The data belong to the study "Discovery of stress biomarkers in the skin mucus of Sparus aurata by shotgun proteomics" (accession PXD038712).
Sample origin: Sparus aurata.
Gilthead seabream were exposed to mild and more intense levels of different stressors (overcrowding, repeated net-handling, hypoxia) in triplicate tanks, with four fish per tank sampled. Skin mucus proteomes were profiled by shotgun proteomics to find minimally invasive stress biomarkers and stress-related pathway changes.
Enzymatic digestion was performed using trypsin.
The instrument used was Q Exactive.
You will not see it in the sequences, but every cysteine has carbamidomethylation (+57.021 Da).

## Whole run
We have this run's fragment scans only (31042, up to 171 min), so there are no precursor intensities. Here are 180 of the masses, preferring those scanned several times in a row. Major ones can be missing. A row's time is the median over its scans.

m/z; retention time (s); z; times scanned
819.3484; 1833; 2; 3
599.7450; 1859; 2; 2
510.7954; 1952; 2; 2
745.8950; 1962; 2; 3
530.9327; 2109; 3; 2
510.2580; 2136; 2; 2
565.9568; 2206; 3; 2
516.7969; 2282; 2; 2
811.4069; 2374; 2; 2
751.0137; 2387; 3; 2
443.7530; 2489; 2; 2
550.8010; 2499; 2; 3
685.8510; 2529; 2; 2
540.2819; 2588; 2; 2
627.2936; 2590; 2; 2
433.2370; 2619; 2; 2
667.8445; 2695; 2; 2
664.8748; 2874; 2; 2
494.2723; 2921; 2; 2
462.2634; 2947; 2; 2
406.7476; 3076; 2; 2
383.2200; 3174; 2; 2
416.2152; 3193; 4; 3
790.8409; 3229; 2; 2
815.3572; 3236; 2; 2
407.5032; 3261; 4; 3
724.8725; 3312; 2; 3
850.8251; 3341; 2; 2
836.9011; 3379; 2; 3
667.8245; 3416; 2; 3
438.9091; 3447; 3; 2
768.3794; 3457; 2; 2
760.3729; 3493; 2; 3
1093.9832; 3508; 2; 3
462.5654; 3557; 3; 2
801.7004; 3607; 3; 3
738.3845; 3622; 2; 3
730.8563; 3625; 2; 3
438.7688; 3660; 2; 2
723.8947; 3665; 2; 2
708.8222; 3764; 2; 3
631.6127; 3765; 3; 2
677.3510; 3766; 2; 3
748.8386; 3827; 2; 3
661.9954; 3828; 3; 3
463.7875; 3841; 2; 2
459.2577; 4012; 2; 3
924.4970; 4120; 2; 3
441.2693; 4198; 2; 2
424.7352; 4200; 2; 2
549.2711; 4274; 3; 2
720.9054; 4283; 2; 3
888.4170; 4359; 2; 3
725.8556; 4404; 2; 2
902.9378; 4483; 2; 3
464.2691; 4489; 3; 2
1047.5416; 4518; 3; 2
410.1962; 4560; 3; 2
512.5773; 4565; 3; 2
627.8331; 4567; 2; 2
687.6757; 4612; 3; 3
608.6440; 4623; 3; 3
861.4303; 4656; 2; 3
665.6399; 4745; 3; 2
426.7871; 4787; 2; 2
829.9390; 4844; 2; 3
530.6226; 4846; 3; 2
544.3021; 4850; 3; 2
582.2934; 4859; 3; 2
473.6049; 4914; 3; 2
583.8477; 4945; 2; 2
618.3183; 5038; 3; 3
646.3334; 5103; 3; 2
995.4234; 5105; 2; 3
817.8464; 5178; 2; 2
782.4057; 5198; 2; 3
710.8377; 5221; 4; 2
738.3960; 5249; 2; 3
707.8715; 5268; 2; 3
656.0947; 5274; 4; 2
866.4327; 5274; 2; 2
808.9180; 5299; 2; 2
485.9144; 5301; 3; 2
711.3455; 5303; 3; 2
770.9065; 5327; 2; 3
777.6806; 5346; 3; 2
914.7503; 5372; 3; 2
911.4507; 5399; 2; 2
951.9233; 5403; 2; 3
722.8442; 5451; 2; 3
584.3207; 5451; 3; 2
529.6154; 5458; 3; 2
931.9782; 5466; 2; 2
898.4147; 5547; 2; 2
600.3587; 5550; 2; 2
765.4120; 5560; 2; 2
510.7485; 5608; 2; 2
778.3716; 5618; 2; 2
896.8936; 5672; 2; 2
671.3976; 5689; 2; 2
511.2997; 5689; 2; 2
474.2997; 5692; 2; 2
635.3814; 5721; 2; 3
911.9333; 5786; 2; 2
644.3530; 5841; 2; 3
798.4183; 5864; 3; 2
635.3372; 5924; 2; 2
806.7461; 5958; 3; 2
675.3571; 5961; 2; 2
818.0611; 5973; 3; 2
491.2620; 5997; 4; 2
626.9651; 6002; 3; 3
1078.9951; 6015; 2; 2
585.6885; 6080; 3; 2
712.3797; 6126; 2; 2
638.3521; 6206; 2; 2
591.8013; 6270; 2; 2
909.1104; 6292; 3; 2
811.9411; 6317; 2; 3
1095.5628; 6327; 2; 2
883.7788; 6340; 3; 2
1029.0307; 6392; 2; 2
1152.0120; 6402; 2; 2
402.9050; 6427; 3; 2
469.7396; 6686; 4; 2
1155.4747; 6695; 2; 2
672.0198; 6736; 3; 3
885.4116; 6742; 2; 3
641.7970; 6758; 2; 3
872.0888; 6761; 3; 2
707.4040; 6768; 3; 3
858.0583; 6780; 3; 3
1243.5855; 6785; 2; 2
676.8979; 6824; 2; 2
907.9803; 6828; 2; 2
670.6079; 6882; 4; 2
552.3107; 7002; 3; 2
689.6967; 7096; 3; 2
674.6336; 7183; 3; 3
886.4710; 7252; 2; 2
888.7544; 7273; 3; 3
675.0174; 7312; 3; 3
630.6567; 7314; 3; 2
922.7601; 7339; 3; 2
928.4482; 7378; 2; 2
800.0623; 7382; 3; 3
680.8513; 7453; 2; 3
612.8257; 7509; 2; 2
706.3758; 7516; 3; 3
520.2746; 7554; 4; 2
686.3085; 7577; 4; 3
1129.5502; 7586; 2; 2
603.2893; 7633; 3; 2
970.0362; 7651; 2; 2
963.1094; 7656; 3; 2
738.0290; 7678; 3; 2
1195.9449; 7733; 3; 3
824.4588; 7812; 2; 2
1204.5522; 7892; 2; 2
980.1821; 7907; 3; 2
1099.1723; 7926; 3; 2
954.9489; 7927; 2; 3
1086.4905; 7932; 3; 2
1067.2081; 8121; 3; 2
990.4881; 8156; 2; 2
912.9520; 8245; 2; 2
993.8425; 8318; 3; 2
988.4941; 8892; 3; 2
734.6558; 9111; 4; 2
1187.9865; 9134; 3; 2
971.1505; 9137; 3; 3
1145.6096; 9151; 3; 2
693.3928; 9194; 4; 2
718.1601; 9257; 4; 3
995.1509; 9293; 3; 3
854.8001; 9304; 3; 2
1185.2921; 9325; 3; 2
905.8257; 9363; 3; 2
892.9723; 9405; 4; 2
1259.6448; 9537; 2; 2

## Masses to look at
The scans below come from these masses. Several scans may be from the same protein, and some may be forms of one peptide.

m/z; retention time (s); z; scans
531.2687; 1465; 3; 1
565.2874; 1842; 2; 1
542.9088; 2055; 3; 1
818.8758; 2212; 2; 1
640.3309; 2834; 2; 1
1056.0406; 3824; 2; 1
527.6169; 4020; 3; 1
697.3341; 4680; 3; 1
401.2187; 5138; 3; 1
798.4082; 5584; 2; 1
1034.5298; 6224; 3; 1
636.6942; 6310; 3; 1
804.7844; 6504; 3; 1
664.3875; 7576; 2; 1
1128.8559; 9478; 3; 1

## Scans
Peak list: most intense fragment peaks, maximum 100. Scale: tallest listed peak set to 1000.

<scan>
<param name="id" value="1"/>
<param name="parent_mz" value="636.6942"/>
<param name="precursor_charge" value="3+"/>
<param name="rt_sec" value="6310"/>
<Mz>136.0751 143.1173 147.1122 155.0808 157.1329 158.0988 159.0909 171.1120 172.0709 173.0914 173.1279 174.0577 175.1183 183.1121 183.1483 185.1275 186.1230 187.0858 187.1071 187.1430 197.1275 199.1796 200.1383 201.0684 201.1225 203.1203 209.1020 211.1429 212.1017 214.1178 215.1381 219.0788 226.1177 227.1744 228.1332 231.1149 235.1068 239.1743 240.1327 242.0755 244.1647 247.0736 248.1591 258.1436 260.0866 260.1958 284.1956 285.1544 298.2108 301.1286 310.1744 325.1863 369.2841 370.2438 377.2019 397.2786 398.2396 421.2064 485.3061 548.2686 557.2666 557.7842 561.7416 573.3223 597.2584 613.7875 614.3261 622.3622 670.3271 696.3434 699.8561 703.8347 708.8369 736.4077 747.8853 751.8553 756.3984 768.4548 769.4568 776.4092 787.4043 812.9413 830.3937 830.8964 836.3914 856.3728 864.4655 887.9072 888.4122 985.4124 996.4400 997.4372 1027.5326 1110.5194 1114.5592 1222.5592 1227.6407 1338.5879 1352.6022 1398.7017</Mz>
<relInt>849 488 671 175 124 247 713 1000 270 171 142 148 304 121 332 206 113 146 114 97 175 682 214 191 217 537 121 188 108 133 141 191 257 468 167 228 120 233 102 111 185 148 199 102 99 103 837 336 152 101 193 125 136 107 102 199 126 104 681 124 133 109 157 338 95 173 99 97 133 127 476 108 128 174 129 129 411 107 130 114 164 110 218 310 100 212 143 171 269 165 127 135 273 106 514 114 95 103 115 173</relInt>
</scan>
Peak assignments: y1 +K at 147.1122, y2 +L at 260.1958, y4 +PQ at 485.3061, y5 +H at 622.3622, y6 +N at 736.4077, y7 +Q at 864.4655, y8 +Y at 1027.5326, y9 +S at 1114.5592, y9++ at 557.7842, y10 +L at 1227.6407, y10++ at 614.3261, y12 +GN at 1398.7017, y12++ at 699.8561, y13++ +I at 756.3984, y14++ +L at 812.9413, b2 +VA at 171.1120, b3 +L at 284.1956, b4 +L at 397.2786, y3-H2O at 370.2438, y13-NH3++ at 747.8853, a2 at 143.1173, a4 at 369.2841, internal IGN at 285.1544, internal ALL at 298.2108, internal LIGN at 398.2396, imm(Y) at 136.0751
First choice: VALLIGNLSYQNHPQLK
How sure: very high
Alternative assignments: none close

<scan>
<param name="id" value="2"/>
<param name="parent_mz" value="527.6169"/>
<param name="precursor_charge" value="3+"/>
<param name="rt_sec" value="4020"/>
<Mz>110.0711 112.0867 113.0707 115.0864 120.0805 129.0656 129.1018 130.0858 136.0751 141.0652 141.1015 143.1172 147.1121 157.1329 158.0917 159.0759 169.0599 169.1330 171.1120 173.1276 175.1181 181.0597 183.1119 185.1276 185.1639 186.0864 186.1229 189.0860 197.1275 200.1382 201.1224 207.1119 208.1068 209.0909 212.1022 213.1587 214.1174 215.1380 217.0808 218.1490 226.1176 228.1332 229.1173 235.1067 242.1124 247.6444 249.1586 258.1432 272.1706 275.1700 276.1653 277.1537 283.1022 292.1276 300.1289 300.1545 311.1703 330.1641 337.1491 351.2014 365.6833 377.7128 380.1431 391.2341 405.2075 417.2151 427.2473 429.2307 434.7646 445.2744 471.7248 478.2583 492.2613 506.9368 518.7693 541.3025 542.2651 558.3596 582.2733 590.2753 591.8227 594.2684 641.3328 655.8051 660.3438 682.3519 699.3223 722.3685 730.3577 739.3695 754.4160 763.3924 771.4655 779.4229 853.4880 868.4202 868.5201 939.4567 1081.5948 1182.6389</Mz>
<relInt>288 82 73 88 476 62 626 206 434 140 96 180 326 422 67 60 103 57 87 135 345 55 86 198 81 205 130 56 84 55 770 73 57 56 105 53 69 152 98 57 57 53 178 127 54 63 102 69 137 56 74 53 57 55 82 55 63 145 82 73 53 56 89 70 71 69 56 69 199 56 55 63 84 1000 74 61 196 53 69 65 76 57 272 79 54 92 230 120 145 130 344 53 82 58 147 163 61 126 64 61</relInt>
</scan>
Peak assignments: y1 +R at 175.1181, y2 +T at 276.1653, y3 +E at 405.2075, y4 +H at 542.2651, y5 +V at 641.3328, y6 +I at 754.4160, y6++ at 377.7128, y7 +V at 853.4880, y7++ at 427.2473, y9 +DL at 1081.5948, y9++ at 541.3025, y10 +T at 1182.6389, y10++ at 591.8227, b2 +AN at 186.0864, b3 +N at 300.1289, b2-NH3 at 169.0599, b3-NH3 at 283.1022, a2 at 158.0917, imm(H) at 110.0711, imm(R-NH3) at 112.0867
First choice: ANNVTDLVIVHETR
How sure: very high
Alternative assignments: none close

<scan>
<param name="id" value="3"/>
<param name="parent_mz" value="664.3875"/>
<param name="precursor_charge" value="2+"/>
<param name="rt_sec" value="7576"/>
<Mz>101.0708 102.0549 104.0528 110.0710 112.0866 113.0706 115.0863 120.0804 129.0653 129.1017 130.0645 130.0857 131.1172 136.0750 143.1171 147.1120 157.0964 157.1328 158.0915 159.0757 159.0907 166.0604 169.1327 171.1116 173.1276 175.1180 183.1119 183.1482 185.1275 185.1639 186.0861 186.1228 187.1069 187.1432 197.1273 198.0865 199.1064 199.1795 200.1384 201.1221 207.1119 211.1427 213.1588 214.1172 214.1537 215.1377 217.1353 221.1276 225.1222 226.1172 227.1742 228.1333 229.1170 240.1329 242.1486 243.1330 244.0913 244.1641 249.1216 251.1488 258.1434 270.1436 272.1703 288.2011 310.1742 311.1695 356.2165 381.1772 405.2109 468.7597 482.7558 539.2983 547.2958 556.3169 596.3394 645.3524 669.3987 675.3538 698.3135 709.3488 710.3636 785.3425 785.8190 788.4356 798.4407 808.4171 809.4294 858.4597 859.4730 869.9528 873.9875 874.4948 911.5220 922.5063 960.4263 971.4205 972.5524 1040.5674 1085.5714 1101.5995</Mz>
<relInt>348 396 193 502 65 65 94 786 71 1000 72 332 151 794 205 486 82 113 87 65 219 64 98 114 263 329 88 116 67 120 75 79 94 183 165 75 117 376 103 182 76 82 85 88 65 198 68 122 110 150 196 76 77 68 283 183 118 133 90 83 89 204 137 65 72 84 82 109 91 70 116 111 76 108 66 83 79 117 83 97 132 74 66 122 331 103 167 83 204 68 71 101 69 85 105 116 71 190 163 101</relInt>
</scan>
Peak assignments: y1 +R at 175.1180, y2 +P at 272.1703, y4 +QF at 547.2958, y5 +Q at 675.3538, y6 +L at 788.4356, y7 +A at 859.4730, y8 +L at 972.5524, y9 +E at 1101.5995, b2 +LL at 227.1742, b3 +E at 356.2165, y1-NH3 at 158.0915, a2 at 199.1795, imm(Q) at 101.0708, imm(E) at 102.0549, imm(R-NH3) at 112.0866, imm(F) at 120.0804
First choice: LLELALQQFPR
How sure: very high
Alternative assignments: none close

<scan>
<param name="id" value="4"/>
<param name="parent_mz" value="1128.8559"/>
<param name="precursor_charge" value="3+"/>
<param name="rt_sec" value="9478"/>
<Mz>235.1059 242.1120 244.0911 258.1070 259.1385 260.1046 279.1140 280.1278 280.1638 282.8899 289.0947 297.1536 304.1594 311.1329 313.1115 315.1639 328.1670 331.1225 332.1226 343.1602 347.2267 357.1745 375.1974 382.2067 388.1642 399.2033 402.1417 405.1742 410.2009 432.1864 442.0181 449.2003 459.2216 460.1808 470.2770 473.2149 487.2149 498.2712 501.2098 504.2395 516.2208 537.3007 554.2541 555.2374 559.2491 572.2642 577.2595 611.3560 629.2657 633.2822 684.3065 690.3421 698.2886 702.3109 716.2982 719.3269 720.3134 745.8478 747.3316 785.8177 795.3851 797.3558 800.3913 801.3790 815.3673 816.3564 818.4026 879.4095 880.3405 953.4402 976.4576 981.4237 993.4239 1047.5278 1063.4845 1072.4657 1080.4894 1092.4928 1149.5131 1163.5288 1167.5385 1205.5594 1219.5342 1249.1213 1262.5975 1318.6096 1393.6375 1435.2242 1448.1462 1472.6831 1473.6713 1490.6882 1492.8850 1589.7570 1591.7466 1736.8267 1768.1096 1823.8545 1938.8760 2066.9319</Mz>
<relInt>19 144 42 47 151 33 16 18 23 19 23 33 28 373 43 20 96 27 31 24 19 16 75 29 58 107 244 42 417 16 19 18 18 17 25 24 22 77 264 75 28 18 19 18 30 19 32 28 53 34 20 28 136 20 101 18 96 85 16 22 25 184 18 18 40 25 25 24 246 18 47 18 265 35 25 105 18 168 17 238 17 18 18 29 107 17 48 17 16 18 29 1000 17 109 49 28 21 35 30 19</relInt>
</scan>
Peak assignments: y2 +ER at 304.1594, y3 +A at 375.1974, y4 +E at 504.2395, y5 +E at 633.2822, y6 +S at 720.3134, y7 +C at 880.3405, y8 +L at 993.4239, y9 +V at 1092.4928, y10 +A at 1163.5288, y11 +V at 1262.5975, y12 +M at 1393.6375, y13 +P at 1490.6882, y13++ at 745.8478, y14 +V at 1589.7570, y14++ at 795.3851, y15 +F at 1736.8267, y16 +S at 1823.8545, y17 +D at 1938.8760, y18 +Q at 2066.9319, b2 +[+42.0106]-AQ at 242.1120, b3 +C at 402.1417, b4 +V at 501.2098, b5 +Q at 629.2657, b6 +S at 716.2982, b7 +V at 815.3673, b9 +QE at 1072.4657, b10 +F at 1219.5342, b11 +V at 1318.6096, y4-NH3 at 487.2149, y13-H2O at 1472.6831, y13-NH3 at 1473.6713, b6-H2O at 698.2886, b7-H2O at 797.3558, a4 at 473.2149, internal SF at 235.1059, internal QD at 244.0911, internal QE at 258.1070, internal CV at 260.1046, internal QC at 289.0947, internal VQS-H2O at 297.1536, internal QDS-H2O at 313.1115, internal VQS at 315.1639, internal VPM at 328.1670, internal QDS at 331.1225, internal VQD at 343.1602, internal VQE at 357.1745, internal QCV at 388.1642, internal PMVA at 399.2033, internal QEF at 405.1742, internal DSFV at 449.2003, internal PMVAV at 498.2712, internal QCVQ at 516.2208, internal PMVAVL at 611.3560
First choice: [+42.0106]-AQCVQSVQEFVQDSFVPMVAVLCSEEAER
How sure: very high
Alternative assignments: none close

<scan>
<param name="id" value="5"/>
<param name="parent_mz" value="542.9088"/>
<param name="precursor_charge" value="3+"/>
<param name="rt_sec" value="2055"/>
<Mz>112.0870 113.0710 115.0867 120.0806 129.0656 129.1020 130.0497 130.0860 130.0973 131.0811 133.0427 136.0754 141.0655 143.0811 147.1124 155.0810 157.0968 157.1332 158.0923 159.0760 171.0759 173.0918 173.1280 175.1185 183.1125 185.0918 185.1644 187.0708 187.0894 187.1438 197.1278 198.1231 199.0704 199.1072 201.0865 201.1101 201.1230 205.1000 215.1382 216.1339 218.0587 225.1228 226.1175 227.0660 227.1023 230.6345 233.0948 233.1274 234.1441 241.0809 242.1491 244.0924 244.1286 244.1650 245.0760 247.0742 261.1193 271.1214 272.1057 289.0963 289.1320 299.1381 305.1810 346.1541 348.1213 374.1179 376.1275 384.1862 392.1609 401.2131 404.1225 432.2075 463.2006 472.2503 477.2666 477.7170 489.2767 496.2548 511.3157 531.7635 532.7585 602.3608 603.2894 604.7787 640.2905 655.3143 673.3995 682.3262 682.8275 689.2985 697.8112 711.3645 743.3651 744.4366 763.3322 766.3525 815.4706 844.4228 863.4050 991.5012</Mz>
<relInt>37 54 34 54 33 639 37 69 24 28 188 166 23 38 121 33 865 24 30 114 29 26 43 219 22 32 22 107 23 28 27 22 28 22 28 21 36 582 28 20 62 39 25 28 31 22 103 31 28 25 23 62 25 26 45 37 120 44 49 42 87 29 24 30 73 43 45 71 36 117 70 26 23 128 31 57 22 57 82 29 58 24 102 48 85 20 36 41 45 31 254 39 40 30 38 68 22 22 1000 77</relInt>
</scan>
Peak assignments: y1 +R at 175.1185, y3 +PE at 401.2131, y3++ at 201.1101, y4 +A at 472.2503, y5 +M at 603.2894, y6 +Y at 766.3525, y7 +P at 863.4050, y7++ at 432.2075, y8 +K at 991.5012, y8++ at 496.2548, y10++ +GC at 604.7787, y12++ +DA at 697.8112, y13++ +M at 763.3322, b2 +TM at 233.0948, b3 +D at 348.1213, y1-NH3 at 158.0923, y3-NH3 at 384.1862, y12-NH3++ at 689.2985, a2 at 205.1000, internal AG at 129.0656, internal DA-CO at 159.0760, internal DA at 187.0708, internal PE-CO at 199.1072, internal GC at 218.0587, internal PE at 227.1023, internal DAG at 244.0924, internal MD at 247.0742, internal AGC at 289.0963, internal CK at 289.1320, internal GCK at 346.1541, internal PYM at 392.1609, internal DAGC at 404.1225, internal PYMA at 463.2006, imm(R-NH3) at 112.0870, imm(C(cam)) at 133.0427, imm(Y) at 136.0754
First choice: TMDAGCKPYMAPER
How sure: very high
Alternative assignments: none close

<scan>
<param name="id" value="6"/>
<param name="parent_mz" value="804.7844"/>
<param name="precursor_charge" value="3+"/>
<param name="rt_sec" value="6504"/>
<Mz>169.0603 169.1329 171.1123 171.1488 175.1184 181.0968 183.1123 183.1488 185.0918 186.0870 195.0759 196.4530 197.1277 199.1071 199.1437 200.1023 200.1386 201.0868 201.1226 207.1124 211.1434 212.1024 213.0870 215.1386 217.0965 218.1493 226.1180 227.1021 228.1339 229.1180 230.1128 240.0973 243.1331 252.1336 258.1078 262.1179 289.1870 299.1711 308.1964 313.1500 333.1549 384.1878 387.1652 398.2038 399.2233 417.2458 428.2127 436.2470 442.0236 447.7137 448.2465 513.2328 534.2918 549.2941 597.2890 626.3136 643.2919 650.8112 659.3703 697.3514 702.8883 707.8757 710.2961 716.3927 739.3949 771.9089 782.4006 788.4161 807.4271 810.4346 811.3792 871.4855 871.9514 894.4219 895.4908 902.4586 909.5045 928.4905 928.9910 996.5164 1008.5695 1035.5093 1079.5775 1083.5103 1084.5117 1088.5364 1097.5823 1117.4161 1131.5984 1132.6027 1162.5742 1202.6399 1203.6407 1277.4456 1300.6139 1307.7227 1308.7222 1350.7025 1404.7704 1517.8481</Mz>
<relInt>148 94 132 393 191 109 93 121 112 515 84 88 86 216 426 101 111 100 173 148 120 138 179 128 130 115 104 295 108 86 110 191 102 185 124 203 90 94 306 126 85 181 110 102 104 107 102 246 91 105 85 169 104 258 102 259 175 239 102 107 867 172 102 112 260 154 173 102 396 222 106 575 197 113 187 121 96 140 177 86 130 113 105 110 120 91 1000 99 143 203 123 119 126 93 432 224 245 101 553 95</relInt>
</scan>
Peak assignments: y8 at 871.4855, y8++ at 436.2470, y10 +PE at 1097.5823, y10++ at 549.2941, y12 +PL at 1307.7227, y13 +P at 1404.7704, y13++ at 702.8883, y14 +L at 1517.8481, b2 +VV at 199.1437, b8 at 782.4006, b9 +I at 895.4908, b10 +L at 1008.5695, y10-H2O at 1079.5775, a2 at 171.1488, internal EAG-H2O at 240.0973, internal EAG at 258.1078, internal LPP at 308.1964, internal PTN at 313.1500, internal APTN at 384.1878, internal NAEI at 428.2127, internal PTNAE at 513.2328, internal PPLPE at 534.2918, internal PEAGEL at 597.2890, internal PTNAEI at 626.3136, y12 isotope at 1308.7222
First choice: VVAPTNAEILPPLPEPEAGELKK
How sure: high
Alternative assignments: none close

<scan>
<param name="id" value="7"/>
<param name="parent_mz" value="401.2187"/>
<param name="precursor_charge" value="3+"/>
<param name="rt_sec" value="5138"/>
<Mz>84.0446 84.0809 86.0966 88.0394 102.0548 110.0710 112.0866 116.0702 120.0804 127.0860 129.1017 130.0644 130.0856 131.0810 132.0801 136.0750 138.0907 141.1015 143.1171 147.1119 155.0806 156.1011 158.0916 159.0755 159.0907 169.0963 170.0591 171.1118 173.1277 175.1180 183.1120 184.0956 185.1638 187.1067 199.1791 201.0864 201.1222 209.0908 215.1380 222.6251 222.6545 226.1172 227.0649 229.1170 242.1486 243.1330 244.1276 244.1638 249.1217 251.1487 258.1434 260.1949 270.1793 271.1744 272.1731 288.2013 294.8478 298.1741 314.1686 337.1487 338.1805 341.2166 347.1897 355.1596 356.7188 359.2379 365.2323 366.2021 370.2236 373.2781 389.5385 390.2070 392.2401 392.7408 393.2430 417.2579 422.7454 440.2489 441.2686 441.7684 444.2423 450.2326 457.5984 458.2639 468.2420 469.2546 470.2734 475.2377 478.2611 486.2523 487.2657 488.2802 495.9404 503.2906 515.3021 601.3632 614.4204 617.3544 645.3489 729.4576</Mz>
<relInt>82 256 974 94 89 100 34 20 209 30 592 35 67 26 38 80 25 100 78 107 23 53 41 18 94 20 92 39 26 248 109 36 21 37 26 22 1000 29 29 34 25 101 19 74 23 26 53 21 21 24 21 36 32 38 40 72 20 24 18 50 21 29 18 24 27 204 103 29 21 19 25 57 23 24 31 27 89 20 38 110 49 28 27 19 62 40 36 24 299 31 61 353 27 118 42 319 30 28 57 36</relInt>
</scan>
Peak assignments: y1 +R at 175.1180, y2 +L at 288.2013, y3 +A at 359.2379, y4 +E at 488.2802, y5 +L at 601.3632, y6 +K at 729.4576, y6++ at 365.2323, y7++ +D at 422.7454, y8++ +E at 487.2657, b2 +DL at 229.1170, y1-NH3 at 158.0916, y2-NH3 at 271.1744, y4-H2O at 470.2734, y6-NH3++ at 356.7188, y8-H2O++ at 478.2611, a1 at 88.0394, a2 at 201.1222, internal EA at 201.0864, internal LE-CO at 215.1380, internal LE at 243.1330, internal DK at 244.1276, internal LEA at 314.1686, internal LEDK at 486.2523, imm(E-H2O) at 84.0446, imm(K-NH3) at 84.0809, imm(L/I) at 86.0966, imm(E) at 102.0548, imm(R-NH3) at 112.0866
First choice: DLEDKLEALR
How sure: very high
Alternative assignments: none close

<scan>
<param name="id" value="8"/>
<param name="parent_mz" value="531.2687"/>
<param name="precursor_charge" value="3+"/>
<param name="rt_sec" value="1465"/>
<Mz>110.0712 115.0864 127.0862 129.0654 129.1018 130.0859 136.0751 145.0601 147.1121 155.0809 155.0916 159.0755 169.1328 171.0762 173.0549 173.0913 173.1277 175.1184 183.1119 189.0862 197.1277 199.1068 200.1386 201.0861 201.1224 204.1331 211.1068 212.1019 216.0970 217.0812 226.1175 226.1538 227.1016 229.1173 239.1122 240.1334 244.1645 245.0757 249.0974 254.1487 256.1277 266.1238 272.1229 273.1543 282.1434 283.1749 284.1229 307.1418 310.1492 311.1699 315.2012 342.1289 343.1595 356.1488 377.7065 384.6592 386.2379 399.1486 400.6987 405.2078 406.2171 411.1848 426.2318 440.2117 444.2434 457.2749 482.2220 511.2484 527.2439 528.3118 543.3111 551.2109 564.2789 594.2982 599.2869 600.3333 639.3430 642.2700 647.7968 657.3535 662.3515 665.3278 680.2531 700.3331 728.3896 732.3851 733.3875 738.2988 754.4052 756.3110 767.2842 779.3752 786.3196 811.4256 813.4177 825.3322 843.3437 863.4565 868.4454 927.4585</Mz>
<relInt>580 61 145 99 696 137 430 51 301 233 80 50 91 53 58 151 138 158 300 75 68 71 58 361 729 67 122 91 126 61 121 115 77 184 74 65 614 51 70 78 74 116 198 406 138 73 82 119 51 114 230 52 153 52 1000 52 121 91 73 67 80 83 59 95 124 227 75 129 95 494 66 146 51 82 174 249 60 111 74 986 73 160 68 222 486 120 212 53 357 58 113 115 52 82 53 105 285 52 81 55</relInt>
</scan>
Peak assignments: y1 +R at 175.1184, y3 +TE at 405.2078, y5 +GH at 599.2869, y6 +T at 700.3331, y7 +L at 813.4177, y8 +N at 927.4585, b2 +HQ at 266.1238, b5 +ITN at 594.2982, b6 +A at 665.3278, b7 +N at 779.3752, b2-NH3 at 249.0974, imm(H) at 110.0712
First choice: HQITNANLTGHTER
How sure: high
Alternative assignments: none close

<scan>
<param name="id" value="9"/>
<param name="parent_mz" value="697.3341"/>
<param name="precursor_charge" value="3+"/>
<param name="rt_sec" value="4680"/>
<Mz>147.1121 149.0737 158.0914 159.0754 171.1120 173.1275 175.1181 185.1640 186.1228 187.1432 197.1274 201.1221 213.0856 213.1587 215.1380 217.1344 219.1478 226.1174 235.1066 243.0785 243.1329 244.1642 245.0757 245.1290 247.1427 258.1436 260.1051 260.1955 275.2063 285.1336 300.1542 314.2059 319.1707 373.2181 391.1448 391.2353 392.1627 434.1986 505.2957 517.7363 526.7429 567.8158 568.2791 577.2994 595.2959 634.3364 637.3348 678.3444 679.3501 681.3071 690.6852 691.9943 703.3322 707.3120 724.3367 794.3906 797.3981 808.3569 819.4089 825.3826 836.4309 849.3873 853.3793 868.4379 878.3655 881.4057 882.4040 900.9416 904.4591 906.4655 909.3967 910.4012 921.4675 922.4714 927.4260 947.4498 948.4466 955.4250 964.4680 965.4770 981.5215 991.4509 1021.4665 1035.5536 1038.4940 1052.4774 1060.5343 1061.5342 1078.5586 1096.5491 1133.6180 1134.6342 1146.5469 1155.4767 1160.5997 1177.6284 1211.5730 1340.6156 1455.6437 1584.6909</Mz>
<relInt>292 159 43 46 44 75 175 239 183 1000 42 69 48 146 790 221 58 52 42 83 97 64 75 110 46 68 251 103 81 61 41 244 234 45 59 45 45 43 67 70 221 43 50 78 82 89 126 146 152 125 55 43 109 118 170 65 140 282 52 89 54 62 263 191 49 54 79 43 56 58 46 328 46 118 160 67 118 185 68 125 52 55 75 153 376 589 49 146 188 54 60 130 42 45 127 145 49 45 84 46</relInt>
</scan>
Peak assignments: y1 +R at 175.1181, y3 +GS at 319.1707, y4 +D at 434.1986, y6 +CL at 707.3120, y7 +T at 808.3569, y8 +F at 955.4250, y9 +P at 1052.4774, y9++ at 526.7429, b4 at 595.2959, b5 +E at 724.3367, b6 +E at 853.3793, b7 +G at 910.4012, b8 +K at 1038.4940, b9++ +P at 568.2791, y1-NH3 at 158.0914, y9-H2O++ at 517.7363, b8-NH3 at 1021.4665, a6 at 825.3826, a7 at 882.4040
First choice: RQFYEEGKPFTCLDGSR
How sure: high
Alternative assignments: none close

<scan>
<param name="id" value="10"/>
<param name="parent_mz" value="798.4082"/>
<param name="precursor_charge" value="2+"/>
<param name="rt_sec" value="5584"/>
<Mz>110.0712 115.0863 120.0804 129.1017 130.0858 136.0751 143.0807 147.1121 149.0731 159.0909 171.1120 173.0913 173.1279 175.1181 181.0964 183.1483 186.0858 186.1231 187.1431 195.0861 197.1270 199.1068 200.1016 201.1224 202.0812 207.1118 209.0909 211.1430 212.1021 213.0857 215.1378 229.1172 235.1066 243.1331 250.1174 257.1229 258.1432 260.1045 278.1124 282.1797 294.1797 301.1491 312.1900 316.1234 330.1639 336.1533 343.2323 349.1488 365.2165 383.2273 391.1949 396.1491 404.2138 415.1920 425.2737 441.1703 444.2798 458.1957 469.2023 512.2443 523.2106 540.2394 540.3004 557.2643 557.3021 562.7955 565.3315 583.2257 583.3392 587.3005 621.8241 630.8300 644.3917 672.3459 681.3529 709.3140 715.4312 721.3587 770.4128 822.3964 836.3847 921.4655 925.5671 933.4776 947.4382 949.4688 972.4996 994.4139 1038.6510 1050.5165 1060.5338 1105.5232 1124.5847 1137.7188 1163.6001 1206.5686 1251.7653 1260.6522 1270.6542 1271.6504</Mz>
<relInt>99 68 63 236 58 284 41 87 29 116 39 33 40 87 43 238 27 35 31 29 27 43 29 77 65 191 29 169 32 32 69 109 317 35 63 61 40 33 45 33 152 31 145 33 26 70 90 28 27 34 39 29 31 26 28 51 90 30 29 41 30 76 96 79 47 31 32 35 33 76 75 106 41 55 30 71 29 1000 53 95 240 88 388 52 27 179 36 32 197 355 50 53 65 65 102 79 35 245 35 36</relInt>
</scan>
Peak assignments: y1 +R at 175.1181, y6 at 721.3587, y7 +D at 836.3847, y8 +L at 949.4688, y9 +T at 1050.5165, y10 +L at 1163.6001, y11 +P at 1260.6522, y11++ at 630.8300, y12++ +T at 681.3529, b2 +YA at 235.1066, b3 +T at 336.1533, b9 at 972.4996, y11-H2O++ at 621.8241, y12-H2O++ at 672.3459, b4-H2O at 415.1920, a2 at 207.1118, internal TPL-H2O at 294.1797, internal TPL at 312.1900, internal TLD at 330.1639, internal ATPL at 383.2273, internal PLTL at 425.2737, internal PLTLD at 540.3004, imm(Y) at 136.0751
First choice: YATPLTLDPNTAYR
How sure: very high
Alternative assignments: none close
Likely interfering peptide: NYLTGDYGGVPDVAR (2+, m/z 798.88): b2 at 278.1124, b3 at 391.1949, y5 at 557.3021, y8 at 770.4128, y9 at 933.4776, y11 at 1105.5232, y12 at 1206.5686

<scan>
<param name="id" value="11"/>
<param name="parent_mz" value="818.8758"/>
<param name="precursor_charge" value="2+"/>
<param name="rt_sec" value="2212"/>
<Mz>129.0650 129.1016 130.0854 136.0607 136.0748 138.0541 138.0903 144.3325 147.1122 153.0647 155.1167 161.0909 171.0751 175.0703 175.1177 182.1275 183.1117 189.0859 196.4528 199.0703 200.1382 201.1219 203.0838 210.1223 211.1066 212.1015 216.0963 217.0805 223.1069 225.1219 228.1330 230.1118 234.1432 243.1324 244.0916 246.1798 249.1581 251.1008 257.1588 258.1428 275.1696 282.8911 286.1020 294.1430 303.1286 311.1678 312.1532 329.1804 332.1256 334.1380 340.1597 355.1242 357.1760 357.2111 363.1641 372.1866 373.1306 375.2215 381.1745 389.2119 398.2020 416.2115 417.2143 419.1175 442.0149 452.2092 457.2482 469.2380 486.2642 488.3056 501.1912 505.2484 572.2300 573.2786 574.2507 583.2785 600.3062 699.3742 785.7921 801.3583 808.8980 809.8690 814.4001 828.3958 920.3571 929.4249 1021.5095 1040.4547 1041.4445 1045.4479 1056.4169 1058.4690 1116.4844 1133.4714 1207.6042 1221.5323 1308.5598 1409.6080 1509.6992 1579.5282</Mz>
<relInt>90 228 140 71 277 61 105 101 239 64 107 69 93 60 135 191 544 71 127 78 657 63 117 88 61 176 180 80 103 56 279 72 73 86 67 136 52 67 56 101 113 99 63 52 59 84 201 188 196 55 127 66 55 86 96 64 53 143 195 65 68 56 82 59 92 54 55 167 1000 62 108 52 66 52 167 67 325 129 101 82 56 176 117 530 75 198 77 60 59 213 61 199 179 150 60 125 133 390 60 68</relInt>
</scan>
Peak assignments: y1 +K at 147.1122, y2 +Q at 275.1696, y3 +N at 389.2119, y4 +P at 486.2642, y5 +N at 600.3062, y6 +V at 699.3742, y7 +D at 814.4001, y8 +D at 929.4249, y9 +E at 1058.4690, y10 +Y at 1221.5323, y11 +S at 1308.5598, y12 +T at 1409.6080, b2 +QV at 228.1330, b3 +T at 329.1804, b4 +S at 416.2115, y1-H2O at 129.1016, y1-NH3 at 130.0854, y2-H2O at 257.1588, y2-NH3 at 258.1428, y3-NH3 at 372.1866, y4-NH3 at 469.2380, y5-NH3 at 583.2785, y9-H2O at 1040.4547, y9-NH3 at 1041.4445, b2-H2O at 210.1223, b2-NH3 at 211.1066, b3-H2O at 311.1678, b3-NH3 at 312.1532, b4-H2O at 398.2020, b8-H2O at 920.3571, b10-H2O at 1133.4714, a2 at 200.1382, precursor-H2O++ at 809.8690, internal TS-CO at 161.0909, internal TS-H2O at 171.0751, internal VT-H2O at 183.1117, internal TS at 189.0859, internal VT at 201.1219, internal NP at 212.1015, internal SY-CO at 223.1069, internal SY at 251.1008, internal PNQ at 340.1597, imm(Y) at 136.0748
First choice: QVTSYEDDVNPNQK
How sure: very high
Alternative assignments: none close
Likely interfering peptide: ESSSQAGCPPEGSWR (2+, m/z 817.85): y1 at 175.1177, b2 at 217.0805, y4 at 505.2484, y7 at 828.3958, y9 at 1045.4479, y10 at 1116.4844

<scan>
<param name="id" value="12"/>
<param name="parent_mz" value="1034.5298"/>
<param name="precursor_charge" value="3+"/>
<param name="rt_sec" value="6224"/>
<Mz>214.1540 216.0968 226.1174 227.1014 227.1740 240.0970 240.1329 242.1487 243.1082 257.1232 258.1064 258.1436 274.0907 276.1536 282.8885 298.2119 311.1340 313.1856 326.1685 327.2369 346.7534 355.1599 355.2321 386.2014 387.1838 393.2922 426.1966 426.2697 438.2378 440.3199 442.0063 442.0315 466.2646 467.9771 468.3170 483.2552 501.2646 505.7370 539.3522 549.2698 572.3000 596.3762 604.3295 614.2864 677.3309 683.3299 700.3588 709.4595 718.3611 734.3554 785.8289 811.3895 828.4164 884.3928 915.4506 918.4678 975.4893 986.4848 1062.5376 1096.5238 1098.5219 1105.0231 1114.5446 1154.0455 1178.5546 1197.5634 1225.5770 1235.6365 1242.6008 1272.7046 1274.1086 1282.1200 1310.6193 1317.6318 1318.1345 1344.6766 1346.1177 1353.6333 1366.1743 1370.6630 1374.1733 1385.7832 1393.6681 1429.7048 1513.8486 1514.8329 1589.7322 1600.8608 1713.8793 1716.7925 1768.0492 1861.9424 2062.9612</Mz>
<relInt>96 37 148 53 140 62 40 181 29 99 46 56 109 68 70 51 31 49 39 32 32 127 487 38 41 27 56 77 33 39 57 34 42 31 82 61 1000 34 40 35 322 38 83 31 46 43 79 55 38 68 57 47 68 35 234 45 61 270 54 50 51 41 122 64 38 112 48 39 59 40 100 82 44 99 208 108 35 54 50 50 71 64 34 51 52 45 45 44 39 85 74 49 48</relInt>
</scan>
Peak assignments: y2 +EK at 276.1536, y4 +PQ at 501.2646, y5 +A at 572.3000, y6 +Q at 700.3588, y7 +Q at 828.4164, y8 +S at 915.4506, y9 +A at 986.4848, y10 +Q at 1114.5446, y11 +Q at 1242.6008, y12 +Q at 1370.6630, y16 at 1716.7925, y21++ at 1105.0231, y25++ at 1282.1200, y26++ +A at 1317.6318, y27++ +I at 1374.1733, b2 +LL at 227.1740, b3 +Q at 355.2321, b4 +I at 468.3170, b5 +A at 539.3522, b6 +G at 596.3762, b7 +I at 709.4595, b13 at 1272.7046, b14 +L at 1385.7832, b16 +GA at 1513.8486, b17 +S at 1600.8608, y2-H2O at 258.1436, y3-H2O at 386.2014, y3-NH3 at 387.1838, y4-H2O at 483.2552, y6-NH3 at 683.3299, y7-NH3 at 811.3895, y10-H2O at 1096.5238, y10-NH3++ at 549.2698, y11-NH3 at 1225.5770, y12-NH3 at 1353.6333, y28-NH3++ at 1429.7048, a3 at 327.2369, a4 at 440.3199, internal LQ-CO at 214.1540, internal SQ at 216.0968, internal PQ at 226.1174, internal QE-H2O at 240.0970, internal LQ at 242.1487, internal GNA at 243.1082, internal QQ at 257.1232, internal QE at 258.1064, internal QIA at 313.1856, internal PQE at 355.1599, internal APQE at 426.1966, internal LQIA at 426.2697, y26++ isotope at 1318.1345
First choice: LLQIAGISPHGNALGASMQQQASQQAPQEK
How sure: very high
Alternative assignments: none close

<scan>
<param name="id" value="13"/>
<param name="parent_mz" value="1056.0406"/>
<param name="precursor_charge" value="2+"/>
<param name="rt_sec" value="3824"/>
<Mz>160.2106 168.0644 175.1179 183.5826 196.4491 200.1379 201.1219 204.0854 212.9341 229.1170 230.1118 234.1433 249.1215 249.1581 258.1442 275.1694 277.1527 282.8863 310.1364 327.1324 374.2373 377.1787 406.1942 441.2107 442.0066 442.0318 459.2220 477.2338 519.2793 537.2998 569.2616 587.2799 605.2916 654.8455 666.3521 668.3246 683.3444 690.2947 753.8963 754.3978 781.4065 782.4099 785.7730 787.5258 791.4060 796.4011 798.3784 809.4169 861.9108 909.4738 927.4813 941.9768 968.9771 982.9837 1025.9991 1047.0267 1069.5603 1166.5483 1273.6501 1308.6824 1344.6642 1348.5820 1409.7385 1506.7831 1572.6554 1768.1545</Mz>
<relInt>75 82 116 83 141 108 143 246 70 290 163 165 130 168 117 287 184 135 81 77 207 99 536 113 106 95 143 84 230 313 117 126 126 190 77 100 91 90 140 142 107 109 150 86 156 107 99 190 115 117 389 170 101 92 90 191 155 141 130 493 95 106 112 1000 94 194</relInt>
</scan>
Peak assignments: y2 +SK at 234.1433, y8 at 927.4813, y10 +AA at 1069.5603, y13 +PAA at 1308.6824, y13++ at 654.8455, y14 +T at 1409.7385, y15 +P at 1506.7831, y15++ at 753.8963, y18++ +FTQ at 941.9768, b2 +EV at 229.1170, b4 +FT at 477.2338, b5 +Q at 605.2916, b19++ at 982.9837, y8-H2O at 909.4738, y16-NH3++ at 809.4169, b4-H2O at 459.2220, b5-H2O at 587.2799, a2 at 201.1219, precursor-H2O++ at 1047.0267, internal TQ at 230.1118, internal FT at 249.1215, internal FTQ at 377.1787, y15++ isotope at 754.3978
First choice: EVFTQPTPAAAAPPRDLDSK
How sure: high
Alternative assignments: none close

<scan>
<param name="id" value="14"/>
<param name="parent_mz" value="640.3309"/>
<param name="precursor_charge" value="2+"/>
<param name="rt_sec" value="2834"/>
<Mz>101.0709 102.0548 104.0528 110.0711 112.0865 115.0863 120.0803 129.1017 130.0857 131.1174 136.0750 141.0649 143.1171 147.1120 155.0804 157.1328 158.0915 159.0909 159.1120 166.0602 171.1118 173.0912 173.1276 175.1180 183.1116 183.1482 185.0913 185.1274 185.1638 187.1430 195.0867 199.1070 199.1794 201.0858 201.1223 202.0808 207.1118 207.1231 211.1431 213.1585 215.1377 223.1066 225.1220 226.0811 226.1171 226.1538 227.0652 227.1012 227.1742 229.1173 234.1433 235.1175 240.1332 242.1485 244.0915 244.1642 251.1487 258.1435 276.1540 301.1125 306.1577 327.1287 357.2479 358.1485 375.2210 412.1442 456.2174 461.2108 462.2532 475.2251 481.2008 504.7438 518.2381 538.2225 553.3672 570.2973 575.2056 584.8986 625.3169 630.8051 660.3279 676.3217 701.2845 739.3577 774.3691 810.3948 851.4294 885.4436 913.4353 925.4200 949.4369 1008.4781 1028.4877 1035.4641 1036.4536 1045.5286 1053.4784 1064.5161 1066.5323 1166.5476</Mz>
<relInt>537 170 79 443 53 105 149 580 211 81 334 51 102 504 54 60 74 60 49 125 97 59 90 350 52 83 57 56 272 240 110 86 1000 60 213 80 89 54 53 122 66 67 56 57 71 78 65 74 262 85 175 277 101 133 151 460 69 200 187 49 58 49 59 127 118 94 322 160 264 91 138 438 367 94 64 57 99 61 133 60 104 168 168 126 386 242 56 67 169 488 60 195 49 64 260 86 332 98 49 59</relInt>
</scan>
Peak assignments: y1 +K at 147.1120, y2 +E at 276.1540, y3 +V at 375.2210, y4 +S at 462.2532, y5 +Y at 625.3169, y6 +N at 739.3577, y7 +A at 810.3948, y8 +D at 925.4200, y9 +Q at 1053.4784, b2 +LL at 227.1742, y1-H2O at 129.1017, y1-NH3 at 130.0857, y2-H2O at 258.1435, y9-H2O at 1035.4641, y9-NH3 at 1036.4536, y9-H2O++ at 518.2381, a2 at 199.1794, internal DAN at 301.1125, imm(Q) at 101.0709, imm(E) at 102.0548, imm(Y) at 136.0750
First choice: LLQDANYSVEK
How sure: very high
Alternative assignments: none close
Likely interfering peptide: IVYGHLDDPHNQEIDR (3+, m/z 640.98): y1 at 175.1180, b2 at 213.1585, b5 at 570.2973, y5 at 660.3279, y6 at 774.3691, b8 at 913.4353, y8 at 1008.4781

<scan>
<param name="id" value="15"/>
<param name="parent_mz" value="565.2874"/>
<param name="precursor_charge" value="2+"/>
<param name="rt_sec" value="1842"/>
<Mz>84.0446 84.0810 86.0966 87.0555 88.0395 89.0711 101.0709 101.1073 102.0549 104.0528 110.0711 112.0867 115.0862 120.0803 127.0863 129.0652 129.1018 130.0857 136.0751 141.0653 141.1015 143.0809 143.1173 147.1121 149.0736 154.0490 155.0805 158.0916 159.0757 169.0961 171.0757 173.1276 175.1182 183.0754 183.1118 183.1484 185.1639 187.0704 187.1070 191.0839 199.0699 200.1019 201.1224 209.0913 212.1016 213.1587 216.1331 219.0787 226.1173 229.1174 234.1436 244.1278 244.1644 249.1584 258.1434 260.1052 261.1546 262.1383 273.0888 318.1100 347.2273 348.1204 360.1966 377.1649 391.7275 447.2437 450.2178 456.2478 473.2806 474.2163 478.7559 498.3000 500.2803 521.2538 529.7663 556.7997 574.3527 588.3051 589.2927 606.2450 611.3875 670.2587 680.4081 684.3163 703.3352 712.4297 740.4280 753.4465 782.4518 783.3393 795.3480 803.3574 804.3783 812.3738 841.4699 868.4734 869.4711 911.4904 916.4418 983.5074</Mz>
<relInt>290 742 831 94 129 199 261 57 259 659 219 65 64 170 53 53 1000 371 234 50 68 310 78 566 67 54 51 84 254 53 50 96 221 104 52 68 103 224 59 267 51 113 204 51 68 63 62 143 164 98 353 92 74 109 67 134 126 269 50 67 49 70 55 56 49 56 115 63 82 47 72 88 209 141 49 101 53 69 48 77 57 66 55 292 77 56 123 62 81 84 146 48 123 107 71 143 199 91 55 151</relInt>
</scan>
Peak assignments: y1 +K at 147.1121, y2 +S at 234.1436, y3 +L at 347.2273, y5 +NI at 574.3527, y7 +AH at 782.4518, y7++ at 391.7275, y8 +E at 911.4904, y8++ at 456.2478, b2 +SM at 219.0787, b3 +E at 348.1204, b6 +AHN at 670.2587, b7 +I at 783.3393, y1-H2O at 129.1018, y1-NH3 at 130.0857, y2-H2O at 216.1331, y8-H2O++ at 447.2437, a2 at 191.0839, imm(E-H2O) at 84.0446, imm(K-NH3) at 84.0810, imm(L/I) at 86.0966, imm(N) at 87.0555, imm(K) at 101.1073, imm(E) at 102.0549, imm(M) at 104.0528, imm(H) at 110.0711
First choice: SMEAHNILSK
How sure: very high
Alternative assignments: none close

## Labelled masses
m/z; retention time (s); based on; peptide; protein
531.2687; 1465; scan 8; HQITNANLTGHTER; RPS6KA4
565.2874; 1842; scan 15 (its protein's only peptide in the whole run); SMEAHNILSK; SSU72L6 (rests on one peptide)
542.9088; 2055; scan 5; TMDAGCKPYMAPER; MAP2K6
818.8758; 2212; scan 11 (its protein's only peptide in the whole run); QVTSYEDDVNPNQK; NBAS (rests on one peptide)
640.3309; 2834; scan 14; LLQDANYSVEK; CLPX
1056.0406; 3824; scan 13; EVFTQPTPAAAAPPRDLDSK; MAP2K6
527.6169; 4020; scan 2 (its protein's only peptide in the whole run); ANNVTDLVIVHETR; IMP4 (rests on one peptide)
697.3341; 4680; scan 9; RQFYEEGKPFTCLDGSR; PRKCSH
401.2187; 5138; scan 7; DLEDKLEALR; PRKCSH
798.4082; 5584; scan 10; YATPLTLDPNTAYR; ftr83
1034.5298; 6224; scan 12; LLQIAGISPHGNALGASMQQQASQQAPQEK; CLPX
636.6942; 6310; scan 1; VALLIGNLSYQNHPQLK; malt1
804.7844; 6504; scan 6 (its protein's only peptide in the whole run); VVAPTNAEILPPLPEPEAGELKK; MADD (rests on one peptide)
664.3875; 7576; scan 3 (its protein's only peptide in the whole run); LLELALQQFPR; DNAJC1 (rests on one peptide)
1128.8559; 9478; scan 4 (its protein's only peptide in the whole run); [+42.0106]-AQCVQSVQEFVQDSFVPMVAVLCSEEAER; TRAPPC8 (rests on one peptide)

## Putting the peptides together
- Scans 5 and 13: 2 peptides of mitogen-activated protein kinase kinase (MAP2K6, A0A671YP90). These scans cover residues 19-38 and 213-226 of its 336 residues.
- Scans 7 and 9: 2 peptides of Glucosidase 2 subunit beta (PRKCSH, A0A671V788). These scans cover residues 32-48 and 172-181 of its 532 residues.
- Scans 12 and 14: 2 peptides of ATP-dependent clpX-like chaperone, mitochondrial (CLPX, A0A671V6I4). These scans cover residues 253-282 and 352-362 of its 646 residues.